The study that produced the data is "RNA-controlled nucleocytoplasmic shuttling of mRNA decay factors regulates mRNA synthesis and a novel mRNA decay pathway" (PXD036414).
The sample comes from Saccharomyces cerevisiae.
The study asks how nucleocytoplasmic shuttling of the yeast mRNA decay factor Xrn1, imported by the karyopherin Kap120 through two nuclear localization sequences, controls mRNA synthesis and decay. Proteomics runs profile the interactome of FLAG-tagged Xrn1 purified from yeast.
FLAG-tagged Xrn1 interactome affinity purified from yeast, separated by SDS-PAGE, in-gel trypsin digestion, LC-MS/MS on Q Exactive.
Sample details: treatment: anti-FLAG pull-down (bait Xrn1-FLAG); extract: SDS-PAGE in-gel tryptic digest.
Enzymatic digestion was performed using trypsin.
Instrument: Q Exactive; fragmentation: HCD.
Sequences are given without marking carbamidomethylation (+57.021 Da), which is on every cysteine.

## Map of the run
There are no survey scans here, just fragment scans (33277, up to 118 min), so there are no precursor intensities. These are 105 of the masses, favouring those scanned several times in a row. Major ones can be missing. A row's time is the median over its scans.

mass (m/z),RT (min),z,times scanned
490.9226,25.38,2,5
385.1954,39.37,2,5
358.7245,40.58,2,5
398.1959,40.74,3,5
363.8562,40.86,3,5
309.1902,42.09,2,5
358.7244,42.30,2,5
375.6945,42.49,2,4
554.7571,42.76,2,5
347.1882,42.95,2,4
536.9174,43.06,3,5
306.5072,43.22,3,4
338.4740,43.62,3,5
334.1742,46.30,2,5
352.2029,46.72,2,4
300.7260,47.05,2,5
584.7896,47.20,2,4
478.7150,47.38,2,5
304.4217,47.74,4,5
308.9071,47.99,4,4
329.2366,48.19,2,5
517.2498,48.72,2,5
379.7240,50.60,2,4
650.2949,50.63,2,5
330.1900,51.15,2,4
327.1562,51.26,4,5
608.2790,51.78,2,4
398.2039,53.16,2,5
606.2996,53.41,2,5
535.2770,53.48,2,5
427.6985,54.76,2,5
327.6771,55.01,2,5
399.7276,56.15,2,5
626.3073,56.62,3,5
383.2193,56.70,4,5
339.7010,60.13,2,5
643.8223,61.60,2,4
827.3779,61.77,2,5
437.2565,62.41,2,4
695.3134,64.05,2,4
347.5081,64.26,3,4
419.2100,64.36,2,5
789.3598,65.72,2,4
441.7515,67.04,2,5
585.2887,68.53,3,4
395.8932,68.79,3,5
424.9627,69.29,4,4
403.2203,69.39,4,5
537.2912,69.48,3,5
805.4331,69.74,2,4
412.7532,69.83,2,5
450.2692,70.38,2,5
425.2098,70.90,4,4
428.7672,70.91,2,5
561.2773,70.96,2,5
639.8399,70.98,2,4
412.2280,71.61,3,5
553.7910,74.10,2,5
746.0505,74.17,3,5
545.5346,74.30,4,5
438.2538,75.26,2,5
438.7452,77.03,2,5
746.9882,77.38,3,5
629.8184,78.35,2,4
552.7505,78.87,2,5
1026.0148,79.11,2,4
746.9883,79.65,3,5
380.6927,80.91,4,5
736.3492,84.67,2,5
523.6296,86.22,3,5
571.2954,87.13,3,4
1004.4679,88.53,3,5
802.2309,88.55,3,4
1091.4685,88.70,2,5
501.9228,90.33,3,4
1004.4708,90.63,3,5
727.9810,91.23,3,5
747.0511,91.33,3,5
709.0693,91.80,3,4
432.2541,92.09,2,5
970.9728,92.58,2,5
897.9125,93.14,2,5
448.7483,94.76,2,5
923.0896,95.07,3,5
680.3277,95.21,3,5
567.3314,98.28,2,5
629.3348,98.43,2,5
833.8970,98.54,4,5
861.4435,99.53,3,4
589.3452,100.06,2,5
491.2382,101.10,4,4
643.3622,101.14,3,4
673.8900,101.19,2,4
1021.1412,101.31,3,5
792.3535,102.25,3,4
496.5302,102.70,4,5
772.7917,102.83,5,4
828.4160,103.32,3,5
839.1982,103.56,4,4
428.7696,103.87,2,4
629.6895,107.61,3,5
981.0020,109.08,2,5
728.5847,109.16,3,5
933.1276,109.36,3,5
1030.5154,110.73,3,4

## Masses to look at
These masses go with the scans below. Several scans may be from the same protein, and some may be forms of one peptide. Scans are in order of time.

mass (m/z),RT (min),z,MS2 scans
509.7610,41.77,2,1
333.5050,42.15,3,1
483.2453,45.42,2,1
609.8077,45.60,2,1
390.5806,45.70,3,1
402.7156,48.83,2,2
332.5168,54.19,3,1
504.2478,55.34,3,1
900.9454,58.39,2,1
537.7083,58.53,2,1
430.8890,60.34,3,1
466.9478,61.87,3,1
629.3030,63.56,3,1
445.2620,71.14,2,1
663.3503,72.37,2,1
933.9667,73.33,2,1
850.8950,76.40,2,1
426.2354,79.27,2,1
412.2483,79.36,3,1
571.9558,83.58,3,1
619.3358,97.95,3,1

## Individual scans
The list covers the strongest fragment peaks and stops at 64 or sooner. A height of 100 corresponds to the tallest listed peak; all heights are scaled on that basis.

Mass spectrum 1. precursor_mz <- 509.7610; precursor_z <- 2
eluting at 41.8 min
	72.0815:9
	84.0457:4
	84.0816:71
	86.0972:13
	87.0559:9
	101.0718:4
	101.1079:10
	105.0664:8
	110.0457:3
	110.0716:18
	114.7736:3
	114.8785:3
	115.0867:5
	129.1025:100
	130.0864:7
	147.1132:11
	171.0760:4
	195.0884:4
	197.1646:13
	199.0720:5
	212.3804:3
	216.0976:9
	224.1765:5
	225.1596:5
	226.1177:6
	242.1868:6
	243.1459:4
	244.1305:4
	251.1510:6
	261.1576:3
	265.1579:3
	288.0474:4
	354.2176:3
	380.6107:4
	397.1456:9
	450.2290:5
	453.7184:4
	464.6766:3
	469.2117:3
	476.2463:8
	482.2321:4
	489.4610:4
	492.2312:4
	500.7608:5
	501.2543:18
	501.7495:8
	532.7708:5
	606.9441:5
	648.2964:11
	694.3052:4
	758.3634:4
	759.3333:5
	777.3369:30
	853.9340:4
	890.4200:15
Ranking:
* KIEGDTNNK | 0.99
From: Bud site selection protein 22 (BUD22, Q04347)
Annotated peaks: immonium E-H2O 84.0457, immonium K-NH3 84.0816, immonium L/I 86.0972, immonium N 87.0559, a1 101.1079, y1-H2O 129.1025, y1-NH3 130.0864, y1 147.1132, b2-H2O 224.1765, b2-NH3 225.1596, b2 242.1868, y2-H2O 243.1459, y2-NH3 244.1305, y2 261.1576, y4 476.2463, prec-H2O++ 500.7608, prec-NH3++ 501.2543, y6 648.2964, b7 758.3634, y7-H2O 759.3333, y7 777.3369, y8 890.4200

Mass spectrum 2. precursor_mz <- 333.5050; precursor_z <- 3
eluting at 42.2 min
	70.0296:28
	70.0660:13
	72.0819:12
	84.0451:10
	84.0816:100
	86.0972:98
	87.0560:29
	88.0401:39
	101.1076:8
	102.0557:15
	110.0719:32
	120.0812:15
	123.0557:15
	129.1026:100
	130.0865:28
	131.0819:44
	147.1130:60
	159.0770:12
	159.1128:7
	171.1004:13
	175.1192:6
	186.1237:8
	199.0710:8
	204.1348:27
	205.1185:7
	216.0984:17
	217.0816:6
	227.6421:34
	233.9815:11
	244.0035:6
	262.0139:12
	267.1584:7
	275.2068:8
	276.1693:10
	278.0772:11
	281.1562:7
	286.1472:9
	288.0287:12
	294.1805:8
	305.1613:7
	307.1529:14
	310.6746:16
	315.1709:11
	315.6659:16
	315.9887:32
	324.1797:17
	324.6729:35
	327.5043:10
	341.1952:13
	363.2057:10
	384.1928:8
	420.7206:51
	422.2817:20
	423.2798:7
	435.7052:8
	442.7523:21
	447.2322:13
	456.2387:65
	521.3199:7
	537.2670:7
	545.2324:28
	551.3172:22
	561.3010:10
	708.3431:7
Ranking:
* SADRDLHGK | 0.99
From: U3 small nucleolar RNA-associated protein 5 (UTP5, Q04177)
Annotated peaks: immonium K-NH3 84.0816, immonium L/I 86.0972, immonium D 88.0401, immonium K 101.1076, immonium H 110.0719, y1-H2O 129.1026, y1-NH3 130.0865, a2 131.0819, y1 147.1130, b2 159.0770, y3++ 171.1004, y2-H2O 186.1237, y2 204.1348, y4++ 227.6421, prec-H2O+++ 327.5043, y3 341.1952, y6++ 363.2057, y7++ 420.7206, y8-H2O++ 447.2322, y8++ 456.2387, b5 545.2324

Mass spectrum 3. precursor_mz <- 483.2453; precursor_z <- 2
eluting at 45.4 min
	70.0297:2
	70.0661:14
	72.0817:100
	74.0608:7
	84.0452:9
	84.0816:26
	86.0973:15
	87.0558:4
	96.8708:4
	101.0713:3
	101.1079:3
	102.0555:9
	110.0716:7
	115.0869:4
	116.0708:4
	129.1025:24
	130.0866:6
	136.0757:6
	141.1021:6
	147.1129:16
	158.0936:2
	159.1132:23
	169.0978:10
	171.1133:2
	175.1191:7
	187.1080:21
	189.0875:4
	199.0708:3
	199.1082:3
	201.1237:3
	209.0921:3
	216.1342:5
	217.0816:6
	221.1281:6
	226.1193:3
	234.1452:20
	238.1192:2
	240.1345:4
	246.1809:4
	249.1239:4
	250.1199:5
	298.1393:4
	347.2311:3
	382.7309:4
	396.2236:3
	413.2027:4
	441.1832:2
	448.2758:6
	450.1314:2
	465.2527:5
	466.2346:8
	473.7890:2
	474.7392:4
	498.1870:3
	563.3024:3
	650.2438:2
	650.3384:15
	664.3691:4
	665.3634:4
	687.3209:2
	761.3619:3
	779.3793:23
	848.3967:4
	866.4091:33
Ranking:
* VSESDTTVK | 0.99
From: Serine/threonine-protein kinase PKH1 (PKH1, Q03407)
Annotated peaks: immonium V 72.0817, immonium T 74.0608, immonium E-H2O 84.0452, immonium K-NH3 84.0816, immonium K 101.1079, immonium E 102.0555, y1-H2O 129.1025, y1-NH3 130.0866, y1 147.1129, a2 159.1132, b2-H2O 169.0978, b2 187.1080, internal SE-CO 189.0875, internal SE-H2O 199.0708, internal TV 201.1237, internal SE 217.0816, y2 246.1809, b3-H2O 298.1393, y3 347.2311, y4 448.2758, y5 563.3024, y6 650.3384, y7-H2O 761.3619, y7 779.3793, y8-H2O 848.3967, y8 866.4091

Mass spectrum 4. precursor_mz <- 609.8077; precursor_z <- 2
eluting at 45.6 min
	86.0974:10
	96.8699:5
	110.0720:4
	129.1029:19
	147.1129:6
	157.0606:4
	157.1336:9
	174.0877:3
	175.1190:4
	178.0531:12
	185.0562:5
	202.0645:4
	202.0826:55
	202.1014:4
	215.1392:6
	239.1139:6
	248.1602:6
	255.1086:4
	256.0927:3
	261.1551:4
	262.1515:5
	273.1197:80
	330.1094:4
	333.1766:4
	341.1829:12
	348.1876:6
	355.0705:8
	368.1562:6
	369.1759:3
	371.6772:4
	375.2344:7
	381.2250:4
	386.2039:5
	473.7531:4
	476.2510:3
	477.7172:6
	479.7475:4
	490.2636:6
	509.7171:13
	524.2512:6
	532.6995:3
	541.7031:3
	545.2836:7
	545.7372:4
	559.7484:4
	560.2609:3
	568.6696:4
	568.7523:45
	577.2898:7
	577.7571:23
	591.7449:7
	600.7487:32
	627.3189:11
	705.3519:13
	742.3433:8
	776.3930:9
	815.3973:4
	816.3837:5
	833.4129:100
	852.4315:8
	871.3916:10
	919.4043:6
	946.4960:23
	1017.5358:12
Ranking:
* SNAIGAQTQSNK | 0.99
From: Bud site selection protein 22 (BUD22, Q04347)
Annotated peaks: immonium L/I 86.0974, y1-H2O 129.1029, y1 147.1129, a2 174.0877, b2-NH3 185.0562, b2 202.0826, b3-H2O 255.1086, b3-NH3 256.0927, y2 261.1551, b3 273.1197, y3 348.1876, b4-NH3 369.1759, b4 386.2039, y9++ 473.7531, y4 476.2510, y5-NH3 560.2609, y5 577.2898, y6 705.3519, y7 776.3930, y8-H2O 815.3973, y8-NH3 816.3837, y8 833.4129, y9 946.4960, y10 1017.5358

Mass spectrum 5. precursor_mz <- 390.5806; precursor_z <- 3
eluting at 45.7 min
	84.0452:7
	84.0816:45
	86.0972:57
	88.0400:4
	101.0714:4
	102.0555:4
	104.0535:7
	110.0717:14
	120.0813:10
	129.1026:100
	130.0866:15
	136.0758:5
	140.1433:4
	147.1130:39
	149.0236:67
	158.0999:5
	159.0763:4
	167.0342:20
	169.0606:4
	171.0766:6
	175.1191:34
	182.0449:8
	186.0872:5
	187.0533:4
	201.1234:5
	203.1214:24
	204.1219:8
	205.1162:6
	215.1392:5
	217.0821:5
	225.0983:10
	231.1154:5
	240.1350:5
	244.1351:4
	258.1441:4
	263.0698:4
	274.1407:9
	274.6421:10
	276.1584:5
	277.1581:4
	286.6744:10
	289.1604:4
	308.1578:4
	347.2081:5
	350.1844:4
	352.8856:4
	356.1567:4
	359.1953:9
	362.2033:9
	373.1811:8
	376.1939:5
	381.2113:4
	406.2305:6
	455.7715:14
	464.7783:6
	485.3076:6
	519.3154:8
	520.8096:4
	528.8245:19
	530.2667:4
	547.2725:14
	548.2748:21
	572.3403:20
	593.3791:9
Ranking:
* IKEVKPISQK | 0.99
From: Nuclear polyadenylated RNA-binding protein NAB2 (NAB2, P32505)
Annotated peaks: immonium E-H2O 84.0452, immonium K-NH3 84.0816, immonium L/I 86.0972, immonium Q 101.0714, immonium E 102.0555, y1-H2O 129.1026, y1-NH3 130.0866, y1 147.1130, y2-NH3 258.1441, y5++ 286.6744, y9+++ 352.8856, y3 362.2033, y8-H2O++ 455.7715, y8++ 464.7783, internal KEVK 485.3076, y9++ 528.8245, y5 572.3403

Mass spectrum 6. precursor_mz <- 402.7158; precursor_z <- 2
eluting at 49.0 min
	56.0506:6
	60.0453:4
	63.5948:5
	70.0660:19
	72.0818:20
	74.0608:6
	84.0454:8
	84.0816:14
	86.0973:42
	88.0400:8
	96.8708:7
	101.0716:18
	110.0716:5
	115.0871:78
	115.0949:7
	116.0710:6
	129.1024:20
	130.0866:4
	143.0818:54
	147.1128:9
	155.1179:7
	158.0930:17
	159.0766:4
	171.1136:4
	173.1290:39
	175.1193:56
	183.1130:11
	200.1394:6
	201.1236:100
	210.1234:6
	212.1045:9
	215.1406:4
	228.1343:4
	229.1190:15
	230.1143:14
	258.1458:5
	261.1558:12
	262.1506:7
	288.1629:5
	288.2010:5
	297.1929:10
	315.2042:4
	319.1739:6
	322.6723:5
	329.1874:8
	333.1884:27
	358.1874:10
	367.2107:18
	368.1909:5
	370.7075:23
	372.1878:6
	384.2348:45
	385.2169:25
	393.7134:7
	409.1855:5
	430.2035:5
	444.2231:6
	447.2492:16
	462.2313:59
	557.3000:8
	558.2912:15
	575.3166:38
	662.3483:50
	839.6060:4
Ranking:
* AASLEASR | 0.99
From: Bud site selection protein 22 (BUD22, Q04347)
Annotated peaks: immonium S 60.0453, immonium E-H2O 84.0454, immonium L/I 86.0973, a2 115.0871, b2 143.0818, y1-NH3 158.0930, internal AS 159.0766, internal SL-CO 173.1290, y1 175.1193, internal SL-H2O 183.1130, internal SL 201.1236, b3-H2O 212.1045, b3 230.1143, y2 262.1506, y5++ 288.1629, y6-H2O++ 322.6723, y3 333.1884, y7-H2O++ 358.1874, prec-H2O++ 393.7134, y4-H2O 444.2231, y4 462.2313, y5-H2O 557.3000, y5-NH3 558.2912, y5 575.3166, y6 662.3483

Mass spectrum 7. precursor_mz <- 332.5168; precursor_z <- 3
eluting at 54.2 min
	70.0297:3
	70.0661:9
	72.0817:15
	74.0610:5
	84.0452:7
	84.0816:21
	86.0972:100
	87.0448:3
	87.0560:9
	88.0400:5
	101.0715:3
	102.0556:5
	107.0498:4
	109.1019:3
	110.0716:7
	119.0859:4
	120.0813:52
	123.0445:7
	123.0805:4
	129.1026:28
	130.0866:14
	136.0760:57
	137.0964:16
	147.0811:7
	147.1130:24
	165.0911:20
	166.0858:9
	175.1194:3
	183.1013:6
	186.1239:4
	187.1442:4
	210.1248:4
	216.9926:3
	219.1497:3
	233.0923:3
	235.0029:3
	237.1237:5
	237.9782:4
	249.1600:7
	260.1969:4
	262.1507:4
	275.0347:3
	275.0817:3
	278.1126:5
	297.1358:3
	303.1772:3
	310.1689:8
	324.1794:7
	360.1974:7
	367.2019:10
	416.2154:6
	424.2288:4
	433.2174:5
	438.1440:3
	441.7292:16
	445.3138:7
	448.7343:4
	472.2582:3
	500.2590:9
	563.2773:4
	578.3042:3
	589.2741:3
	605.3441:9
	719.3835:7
Ranking:
* LYNCIGKK | 0.99
From: Bud site selection protein 22 (BUD22, Q04347)
Annotated peaks: y1++ 74.0610, immonium K-NH3 84.0816, immonium L/I 86.0972, immonium N 87.0560, y1-H2O 129.1026, y1-NH3 130.0866, immonium Y 136.0760, y1 147.1130, internal GK 186.1239, a2 249.1600, internal NC 275.0817, internal YN 278.1126, y5++ 303.1772, y6++ 360.1974, b7-H2O++ 416.2154, y7-NH3++ 433.2174, internal YNC 438.1440, y7++ 441.7292, y4 445.3138, y5 605.3441, y6 719.3835

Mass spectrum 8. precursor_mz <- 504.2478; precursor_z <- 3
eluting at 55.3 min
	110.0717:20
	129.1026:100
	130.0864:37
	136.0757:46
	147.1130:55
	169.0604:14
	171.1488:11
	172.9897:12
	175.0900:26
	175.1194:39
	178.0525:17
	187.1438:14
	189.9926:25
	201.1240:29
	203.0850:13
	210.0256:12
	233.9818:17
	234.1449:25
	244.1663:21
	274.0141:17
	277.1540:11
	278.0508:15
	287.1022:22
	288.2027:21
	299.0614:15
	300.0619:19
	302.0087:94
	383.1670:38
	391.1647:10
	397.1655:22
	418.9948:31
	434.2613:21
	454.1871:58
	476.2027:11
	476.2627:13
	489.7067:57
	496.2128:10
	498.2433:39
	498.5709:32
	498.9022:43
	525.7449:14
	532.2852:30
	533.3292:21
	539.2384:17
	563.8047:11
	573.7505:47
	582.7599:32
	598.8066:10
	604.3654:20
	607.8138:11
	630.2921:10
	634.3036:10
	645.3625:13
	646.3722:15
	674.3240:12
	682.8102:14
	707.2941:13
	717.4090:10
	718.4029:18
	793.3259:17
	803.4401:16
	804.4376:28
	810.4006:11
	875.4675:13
Ranking:
* (pyro)-QGESDRHNAVSLSK | 0.99
From: Nucleolar GTP-binding protein 1 (NOG1, Q02892)
Annotated peaks: immonium H 110.0717, y1-H2O 129.1026, y1-NH3 130.0864, y1 147.1130, b2 169.0604, y2 234.1449, b7++ 397.1655, y4 434.2613, b8++ 454.1871, b9++ 489.7067, prec-H2O+++ 498.2433, prec-NH3+++ 498.5709, prec-NH3+++ M+1 498.9022, y5 533.3292, b10++ 539.2384, y10++ 563.8047, b11-H2O++ 573.7505, b11++ 582.7599, y11-NH3++ 598.8066, y6 604.3654, b12-H2O++ 630.2921, b13++ 682.8102, y7 718.4029, b7 793.3259

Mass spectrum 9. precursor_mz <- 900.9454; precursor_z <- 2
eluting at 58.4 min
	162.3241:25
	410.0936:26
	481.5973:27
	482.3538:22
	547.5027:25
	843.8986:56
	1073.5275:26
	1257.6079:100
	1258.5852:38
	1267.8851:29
Ranking:
* LPASSSPSPSPTSSASPSR isolated at M+1 | 0.60
* other | 0.40
From: GLC7-interacting protein 4 (GIP4, P39732), if the peptide is right
Annotated peaks: y18++ 843.8986, y11 1073.5275, y13 1257.6079

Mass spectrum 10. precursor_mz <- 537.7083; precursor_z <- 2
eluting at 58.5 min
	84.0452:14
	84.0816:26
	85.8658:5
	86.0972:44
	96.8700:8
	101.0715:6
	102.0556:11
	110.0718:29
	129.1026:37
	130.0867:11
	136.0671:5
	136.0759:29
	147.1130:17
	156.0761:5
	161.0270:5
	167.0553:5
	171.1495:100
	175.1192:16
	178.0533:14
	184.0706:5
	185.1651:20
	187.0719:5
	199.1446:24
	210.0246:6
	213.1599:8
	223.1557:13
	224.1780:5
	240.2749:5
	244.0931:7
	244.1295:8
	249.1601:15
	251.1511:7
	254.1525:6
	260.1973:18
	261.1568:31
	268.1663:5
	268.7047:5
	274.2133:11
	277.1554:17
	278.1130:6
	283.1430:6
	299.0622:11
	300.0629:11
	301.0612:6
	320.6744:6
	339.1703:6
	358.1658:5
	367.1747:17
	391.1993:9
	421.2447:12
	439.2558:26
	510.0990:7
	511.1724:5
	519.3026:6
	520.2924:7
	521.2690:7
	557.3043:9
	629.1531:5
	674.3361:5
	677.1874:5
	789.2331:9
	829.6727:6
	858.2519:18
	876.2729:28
Ranking: no peptide assigned

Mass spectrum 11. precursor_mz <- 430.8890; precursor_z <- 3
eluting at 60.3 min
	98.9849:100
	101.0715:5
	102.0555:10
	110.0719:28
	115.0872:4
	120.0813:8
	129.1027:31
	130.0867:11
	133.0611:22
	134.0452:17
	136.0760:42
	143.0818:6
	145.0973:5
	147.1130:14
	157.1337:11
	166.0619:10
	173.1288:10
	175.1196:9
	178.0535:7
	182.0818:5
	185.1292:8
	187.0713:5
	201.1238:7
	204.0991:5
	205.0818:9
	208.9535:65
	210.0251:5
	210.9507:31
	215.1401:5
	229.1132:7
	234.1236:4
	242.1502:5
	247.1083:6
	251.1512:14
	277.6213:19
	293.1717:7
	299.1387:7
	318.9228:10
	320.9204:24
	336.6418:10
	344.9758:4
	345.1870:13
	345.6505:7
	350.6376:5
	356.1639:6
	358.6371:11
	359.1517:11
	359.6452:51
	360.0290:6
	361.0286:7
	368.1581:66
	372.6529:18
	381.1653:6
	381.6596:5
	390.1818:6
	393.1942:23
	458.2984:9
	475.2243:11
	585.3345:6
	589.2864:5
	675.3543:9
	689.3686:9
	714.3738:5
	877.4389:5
Ranking:
* IHYYETHLSK | 0.99
From: Bud site selection protein 22 (BUD22, Q04347)
Annotated peaks: immonium E 102.0555, immonium H 110.0719, y1-H2O 129.1027, y1-NH3 130.0867, immonium Y 136.0760, y1 147.1130, b2 251.1512, y5++ 293.1717, y9+++ 393.1942, y5 585.3345, y9++ 589.2864, y6 714.3738, y7 877.4389

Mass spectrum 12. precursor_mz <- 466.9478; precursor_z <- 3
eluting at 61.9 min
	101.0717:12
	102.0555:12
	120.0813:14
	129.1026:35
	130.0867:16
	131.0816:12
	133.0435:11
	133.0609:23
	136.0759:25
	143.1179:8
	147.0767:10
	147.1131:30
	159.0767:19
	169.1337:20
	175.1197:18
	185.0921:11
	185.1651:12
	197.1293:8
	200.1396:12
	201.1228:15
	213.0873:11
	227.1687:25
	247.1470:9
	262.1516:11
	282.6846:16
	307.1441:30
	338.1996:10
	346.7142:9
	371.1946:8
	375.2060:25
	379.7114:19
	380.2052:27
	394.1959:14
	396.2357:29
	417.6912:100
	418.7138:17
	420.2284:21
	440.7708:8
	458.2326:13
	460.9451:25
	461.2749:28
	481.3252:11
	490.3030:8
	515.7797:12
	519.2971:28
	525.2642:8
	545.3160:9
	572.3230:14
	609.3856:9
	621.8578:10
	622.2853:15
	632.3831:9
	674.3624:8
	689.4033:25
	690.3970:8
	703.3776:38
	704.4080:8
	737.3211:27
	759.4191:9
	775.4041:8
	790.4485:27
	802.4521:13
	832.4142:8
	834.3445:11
Ranking:
* RKPVQTGIVLCK | 0.99
From: Nuclear polyadenylated RNA-binding protein NAB2 (NAB2, P32505)
Annotated peaks: immonium Q 101.0717, y1-H2O 129.1026, y1-NH3 130.0867, immonium C(cam) 133.0435, y1 147.1131, y2 307.1441, b6-H2O++ 346.7142, y3 420.2284, b8++ 440.7708, prec-H2O+++ 460.9451, prec-NH3+++ 461.2749, b4 481.3252, b9++ 490.3030, y4 519.2971, b5 609.3856, y5 632.3831, y6 689.4033, y7 790.4485

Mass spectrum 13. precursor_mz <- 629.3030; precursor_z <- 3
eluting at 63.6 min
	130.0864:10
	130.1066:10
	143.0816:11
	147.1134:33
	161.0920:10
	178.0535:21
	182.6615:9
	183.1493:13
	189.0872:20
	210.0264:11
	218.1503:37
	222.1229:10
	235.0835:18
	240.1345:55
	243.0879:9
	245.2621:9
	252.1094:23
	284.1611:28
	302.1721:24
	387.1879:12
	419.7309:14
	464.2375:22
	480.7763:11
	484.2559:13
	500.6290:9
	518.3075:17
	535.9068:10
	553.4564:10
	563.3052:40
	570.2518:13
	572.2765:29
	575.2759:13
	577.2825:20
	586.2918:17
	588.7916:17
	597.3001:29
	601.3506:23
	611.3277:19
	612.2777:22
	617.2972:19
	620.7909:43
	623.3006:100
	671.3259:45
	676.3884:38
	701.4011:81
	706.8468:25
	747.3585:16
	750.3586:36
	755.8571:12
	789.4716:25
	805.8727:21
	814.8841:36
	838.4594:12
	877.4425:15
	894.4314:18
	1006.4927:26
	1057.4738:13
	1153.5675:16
Ranking:
* EKESASTGEEHPSWIAK | 0.99
From: Bud site selection protein 22 (BUD22, Q04347)
Annotated peaks: y1-NH3 130.0864, y1 147.1134, internal ST-CO 161.0920, internal ST 189.0872, y2 218.1503, b2-H2O 240.1345, b3 387.1879, y7++ 419.7309, y8++ 484.2559, y10++ 577.2825, y16+++ 586.2918, prec-H2O+++ 623.3006, y12++ 671.3259, y6 701.4011, y13++ 706.8468, y14++ 750.3586, y15-H2O++ 805.8727, y15++ 814.8841, y7 838.4594, y10 1153.5675

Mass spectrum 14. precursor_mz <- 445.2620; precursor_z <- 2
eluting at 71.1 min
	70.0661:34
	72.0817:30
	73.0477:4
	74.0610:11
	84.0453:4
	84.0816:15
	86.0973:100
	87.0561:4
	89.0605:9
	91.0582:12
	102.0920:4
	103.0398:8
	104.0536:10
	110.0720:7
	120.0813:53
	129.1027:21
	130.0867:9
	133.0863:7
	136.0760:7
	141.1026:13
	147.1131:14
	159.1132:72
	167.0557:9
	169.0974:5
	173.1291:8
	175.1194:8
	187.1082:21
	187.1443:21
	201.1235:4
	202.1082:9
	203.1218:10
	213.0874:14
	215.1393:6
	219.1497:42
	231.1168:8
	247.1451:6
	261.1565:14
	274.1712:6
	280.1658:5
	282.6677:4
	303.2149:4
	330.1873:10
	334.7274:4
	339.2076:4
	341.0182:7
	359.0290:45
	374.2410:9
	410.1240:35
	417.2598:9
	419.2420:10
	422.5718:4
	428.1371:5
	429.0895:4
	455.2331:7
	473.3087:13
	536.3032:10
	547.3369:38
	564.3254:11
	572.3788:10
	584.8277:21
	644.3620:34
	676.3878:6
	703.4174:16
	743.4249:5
Ranking:
* SVMVVINK | 0.99
From: Nucleolar GTP-binding protein 1 (NOG1, Q02892)
Annotated peaks: immonium V 72.0817, immonium K-NH3 84.0816, immonium L/I 86.0973, immonium N 87.0561, immonium M 104.0536, y1-H2O 129.1027, y1-NH3 130.0867, y1 147.1131, a2 159.1132, b2-H2O 169.0974, b2 187.1082, y2 261.1565, internal VMV 330.1873, y3 374.2410, y4 473.3087, y5 572.3788, y6 703.4174

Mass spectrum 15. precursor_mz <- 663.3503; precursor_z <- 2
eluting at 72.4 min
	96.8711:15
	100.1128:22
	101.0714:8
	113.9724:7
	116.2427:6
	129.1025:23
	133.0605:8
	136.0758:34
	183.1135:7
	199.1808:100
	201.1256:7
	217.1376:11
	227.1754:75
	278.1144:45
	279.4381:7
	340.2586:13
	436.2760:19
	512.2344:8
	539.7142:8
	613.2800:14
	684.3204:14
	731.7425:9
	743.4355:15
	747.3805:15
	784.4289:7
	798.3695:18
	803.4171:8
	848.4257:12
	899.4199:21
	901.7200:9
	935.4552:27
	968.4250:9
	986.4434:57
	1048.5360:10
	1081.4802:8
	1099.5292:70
Ranking:
* IILSTNATYDSK | 0.99
From: Transcriptional regulatory protein RCO1 (RCO1, Q04779)
Annotated peaks: y1-H2O 129.1025, immonium Y 136.0758, internal LS-H2O 183.1135, a2 199.1808, internal LS 201.1256, b2 227.1754, b3 340.2586, y4 512.2344, y5 613.2800, y6 684.3204, y7 798.3695, y8 899.4199, y9-H2O 968.4250, y9 986.4434, y10 1099.5292

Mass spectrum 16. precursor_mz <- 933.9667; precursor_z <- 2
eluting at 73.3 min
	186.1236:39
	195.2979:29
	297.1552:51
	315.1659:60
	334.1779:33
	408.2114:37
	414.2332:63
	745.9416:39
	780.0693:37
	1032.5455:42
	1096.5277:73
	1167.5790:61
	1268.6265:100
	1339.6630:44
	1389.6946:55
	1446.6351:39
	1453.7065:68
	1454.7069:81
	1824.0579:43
Ranking:
* VTNVNATASM(ox)LNNISSSK | 0.90
From: SAGA complex/transcription factor TFIID complex subunit TAF12 (TAF12, Q03761)
Annotated peaks: b3-H2O 297.1552, b3 315.1659, y4 408.2114, b4 414.2332, y10-CH4SO 1032.5455, y10 1096.5277, y11 1167.5790, y12 1268.6265, y13 1339.6630, y14 1453.7065, y14 M+1 1454.7069

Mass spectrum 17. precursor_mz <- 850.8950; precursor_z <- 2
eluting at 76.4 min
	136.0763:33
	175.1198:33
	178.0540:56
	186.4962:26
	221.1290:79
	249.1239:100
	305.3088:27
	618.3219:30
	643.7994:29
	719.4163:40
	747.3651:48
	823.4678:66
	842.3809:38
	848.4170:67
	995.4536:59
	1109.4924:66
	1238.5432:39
Ranking:
* TFLTENM(ox)TEESNIR | 0.99
From: Transcriptional regulatory protein RCO1 (RCO1, Q04779)
Annotated peaks: y1 175.1198, a2 221.1290, b2 249.1239, y5 618.3219, y6 747.3651, prec-NH3++ 842.3809, y7 848.4170, y8 995.4536, y9 1109.4924, y10 1238.5432

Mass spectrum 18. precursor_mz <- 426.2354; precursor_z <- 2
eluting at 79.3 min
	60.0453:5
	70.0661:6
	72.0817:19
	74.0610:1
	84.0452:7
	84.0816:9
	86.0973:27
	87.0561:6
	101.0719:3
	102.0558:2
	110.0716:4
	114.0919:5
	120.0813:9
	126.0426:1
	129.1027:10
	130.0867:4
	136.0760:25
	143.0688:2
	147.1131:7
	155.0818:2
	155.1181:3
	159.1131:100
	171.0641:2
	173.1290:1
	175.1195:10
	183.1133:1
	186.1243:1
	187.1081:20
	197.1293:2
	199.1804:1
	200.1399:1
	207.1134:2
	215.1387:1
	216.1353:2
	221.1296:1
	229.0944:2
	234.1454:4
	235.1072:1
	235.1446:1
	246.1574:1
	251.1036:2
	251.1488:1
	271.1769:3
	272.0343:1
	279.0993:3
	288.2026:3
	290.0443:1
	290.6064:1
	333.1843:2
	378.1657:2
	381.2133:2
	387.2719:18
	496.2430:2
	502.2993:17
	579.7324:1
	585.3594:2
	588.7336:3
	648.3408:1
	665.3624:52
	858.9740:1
Ranking:
* SVYDVLR | 0.99
From: Eukaryotic translation initiation factor 4B (TIF3, P34167)
Annotated peaks: a1 60.0453, immonium V 72.0817, immonium L/I 86.0973, immonium Y 136.0760, a2 159.1131, y1 175.1195, b2 187.1081, internal YD-CO 251.1036, y2-NH3 271.1769, internal YD 279.0993, y2 288.2026, y5++ 333.1843, internal VYD 378.1657, y3 387.2719, y4 502.2993, y5-NH3 648.3408, y5 665.3624

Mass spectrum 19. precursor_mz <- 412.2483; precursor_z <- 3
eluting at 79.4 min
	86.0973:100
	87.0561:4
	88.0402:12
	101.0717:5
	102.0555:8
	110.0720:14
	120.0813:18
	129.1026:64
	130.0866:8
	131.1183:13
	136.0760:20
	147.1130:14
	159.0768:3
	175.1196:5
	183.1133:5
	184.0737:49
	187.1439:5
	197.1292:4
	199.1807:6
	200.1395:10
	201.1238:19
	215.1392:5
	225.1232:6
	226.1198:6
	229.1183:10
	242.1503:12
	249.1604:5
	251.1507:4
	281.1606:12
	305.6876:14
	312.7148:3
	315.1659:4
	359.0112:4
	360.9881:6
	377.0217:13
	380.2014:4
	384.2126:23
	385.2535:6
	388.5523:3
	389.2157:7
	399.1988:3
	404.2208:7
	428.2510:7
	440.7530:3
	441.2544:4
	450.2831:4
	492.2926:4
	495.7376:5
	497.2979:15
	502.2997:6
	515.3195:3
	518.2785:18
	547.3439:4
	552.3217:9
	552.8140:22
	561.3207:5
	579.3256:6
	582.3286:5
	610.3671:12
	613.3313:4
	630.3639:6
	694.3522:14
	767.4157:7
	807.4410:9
Ranking:
* LQLLHQLAGNK | 0.99
From: ISWI one complex protein 2 (IOC2, Q12072)
Annotated peaks: immonium L/I 86.0973, immonium N 87.0561, immonium Q 101.0717, immonium H 110.0720, y1-H2O 129.1026, y1-NH3 130.0866, y1 147.1130, b2-NH3 225.1232, b2 242.1503, y7++ 384.2126, y4 389.2157, y8++ 440.7530, b8-H2O++ 450.2831, internal QLLH 492.2926, y9++ 497.2979, y5 502.2997, y10-NH3++ 552.8140, y10++ 561.3207, y6-NH3 613.3313, y6 630.3639, y7 767.4157
Likely co-fragmented peptide: AKDILDEFRK [z=3] - b2 200.1395, b3 315.1659, b4 428.2510, y4 579.3256, y5 694.3522, y6 807.4410

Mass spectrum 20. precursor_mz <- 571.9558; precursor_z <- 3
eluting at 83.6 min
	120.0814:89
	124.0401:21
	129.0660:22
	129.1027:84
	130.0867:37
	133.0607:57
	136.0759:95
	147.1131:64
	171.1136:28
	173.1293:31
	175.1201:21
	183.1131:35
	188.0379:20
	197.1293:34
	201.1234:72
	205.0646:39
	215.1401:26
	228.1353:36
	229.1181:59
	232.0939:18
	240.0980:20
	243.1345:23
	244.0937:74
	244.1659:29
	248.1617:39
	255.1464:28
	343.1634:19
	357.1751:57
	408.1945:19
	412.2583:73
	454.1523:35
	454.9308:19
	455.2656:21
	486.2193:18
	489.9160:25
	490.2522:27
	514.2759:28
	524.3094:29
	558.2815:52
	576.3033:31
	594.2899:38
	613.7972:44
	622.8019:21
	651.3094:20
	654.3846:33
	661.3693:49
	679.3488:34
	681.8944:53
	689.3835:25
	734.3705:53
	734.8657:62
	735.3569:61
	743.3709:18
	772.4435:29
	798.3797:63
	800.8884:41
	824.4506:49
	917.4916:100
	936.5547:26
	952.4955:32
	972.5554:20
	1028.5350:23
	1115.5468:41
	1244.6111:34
Ranking:
* LDQLEYQYHYLTK | 0.99
From: Bud site selection protein 22 (BUD22, Q04347)
Annotated peaks: y1-H2O 129.1027, y1-NH3 130.0867, immonium Y 136.0759, y1 147.1131, a2 201.1234, b2 229.1181, y2 248.1617, b3 357.1751, internal DQLE 486.2193, y4 524.3094, y8++ 558.2815, y9-H2O++ 613.7972, y9++ 622.8019, y5 661.3693, y10++ 679.3488, y11-H2O++ 734.3705, y11-NH3++ 734.8657, y11++ 743.3709, y12++ 800.8884, y7 952.4955, y8 1115.5468, y9 1244.6111

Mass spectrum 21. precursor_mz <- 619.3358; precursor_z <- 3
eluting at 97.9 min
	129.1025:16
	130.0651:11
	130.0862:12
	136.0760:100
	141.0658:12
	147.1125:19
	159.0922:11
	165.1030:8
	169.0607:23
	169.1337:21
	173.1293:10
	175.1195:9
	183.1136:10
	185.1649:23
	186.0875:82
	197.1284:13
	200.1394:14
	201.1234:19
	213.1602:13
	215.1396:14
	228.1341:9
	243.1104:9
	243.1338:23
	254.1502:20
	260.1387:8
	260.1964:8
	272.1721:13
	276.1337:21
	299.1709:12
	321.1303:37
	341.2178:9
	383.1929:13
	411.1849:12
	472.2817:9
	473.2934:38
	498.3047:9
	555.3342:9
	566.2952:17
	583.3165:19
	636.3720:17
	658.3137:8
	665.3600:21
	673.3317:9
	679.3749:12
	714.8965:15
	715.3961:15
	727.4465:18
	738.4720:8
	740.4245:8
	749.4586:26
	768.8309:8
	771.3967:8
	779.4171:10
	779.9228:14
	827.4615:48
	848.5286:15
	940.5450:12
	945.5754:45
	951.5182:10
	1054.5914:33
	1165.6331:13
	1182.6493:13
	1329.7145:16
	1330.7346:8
Ranking:
* ANIEVFQNLSELHTLK | 0.99
From: Origin recognition complex subunit 5 (ORC5, P50874)
Annotated peaks: y1-H2O 129.1025, y1-NH3 130.0862, y1 147.1125, b2-NH3 169.0607, b2 186.0875, y2 260.1964, b3 299.1709, b4-NH3 411.1849, y4 498.3047, y10-NH3++ 583.3165, y11++ 665.3600, y12++ 714.8965, y12++ M+1 715.3961, y6 740.4245, y13++ 779.4171, y13++ M+1 779.9228, y7 827.4615, y8 940.5450, y9 1054.5914, y10 1182.6493, y11 1329.7145

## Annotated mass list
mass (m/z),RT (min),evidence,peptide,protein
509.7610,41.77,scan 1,KIEGDTNNK,BUD22
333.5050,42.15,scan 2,SADRDLHGK,UTP5
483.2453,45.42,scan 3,VSESDTTVK,PKH1
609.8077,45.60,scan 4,SNAIGAQTQSNK,BUD22
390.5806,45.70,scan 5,IKEVKPISQK,NAB2
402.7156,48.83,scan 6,AASLEASR,BUD22
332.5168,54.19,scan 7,LYNCIGKK,BUD22
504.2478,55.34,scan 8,(pyro)-QGESDRHNAVSLSK,NOG1
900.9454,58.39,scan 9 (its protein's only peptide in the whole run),LPASSSPSPSPTSSASPSR isolated at M+1 (uncertain),"GIP4, if the peptide is right (rests on one peptide)"
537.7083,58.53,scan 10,no label,-
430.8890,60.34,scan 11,IHYYETHLSK,BUD22
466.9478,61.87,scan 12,RKPVQTGIVLCK,NAB2
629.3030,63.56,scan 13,EKESASTGEEHPSWIAK,BUD22
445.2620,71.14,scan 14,SVMVVINK,NOG1
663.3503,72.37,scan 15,IILSTNATYDSK,RCO1
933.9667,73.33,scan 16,VTNVNATASM(ox)LNNISSSK,TAF12
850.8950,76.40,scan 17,TFLTENM(ox)TEESNIR,RCO1
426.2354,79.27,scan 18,SVYDVLR,TIF3
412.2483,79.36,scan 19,LQLLHQLAGNK,IOC2
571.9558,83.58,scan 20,LDQLEYQYHYLTK,BUD22
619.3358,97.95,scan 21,ANIEVFQNLSELHTLK,ORC5

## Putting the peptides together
- Scans 1, 4, 6, 7, 11, 13 and 20: 7 peptides of Bud site selection protein 22 (BUD22, Q04347). These scans cover residues 12-24, 39-46, 79-88, 154-162, 270-281, 460-467 and 483-499 of its 519 residues.
- Scans 5 and 12: 2 peptides of Nuclear polyadenylated RNA-binding protein NAB2 (NAB2, P32505). These scans cover residues 330-341 and 392-401 of its 525 residues.
- Scans 8 and 14: 2 peptides of Nucleolar GTP-binding protein 1 (NOG1, Q02892). These scans cover residues 282-289 and 619-632 of its 647 residues.
- Scans 15 and 17: 2 peptides of Transcriptional regulatory protein RCO1 (RCO1, Q04779). These scans cover residues 169-182 and 216-227 of its 684 residues.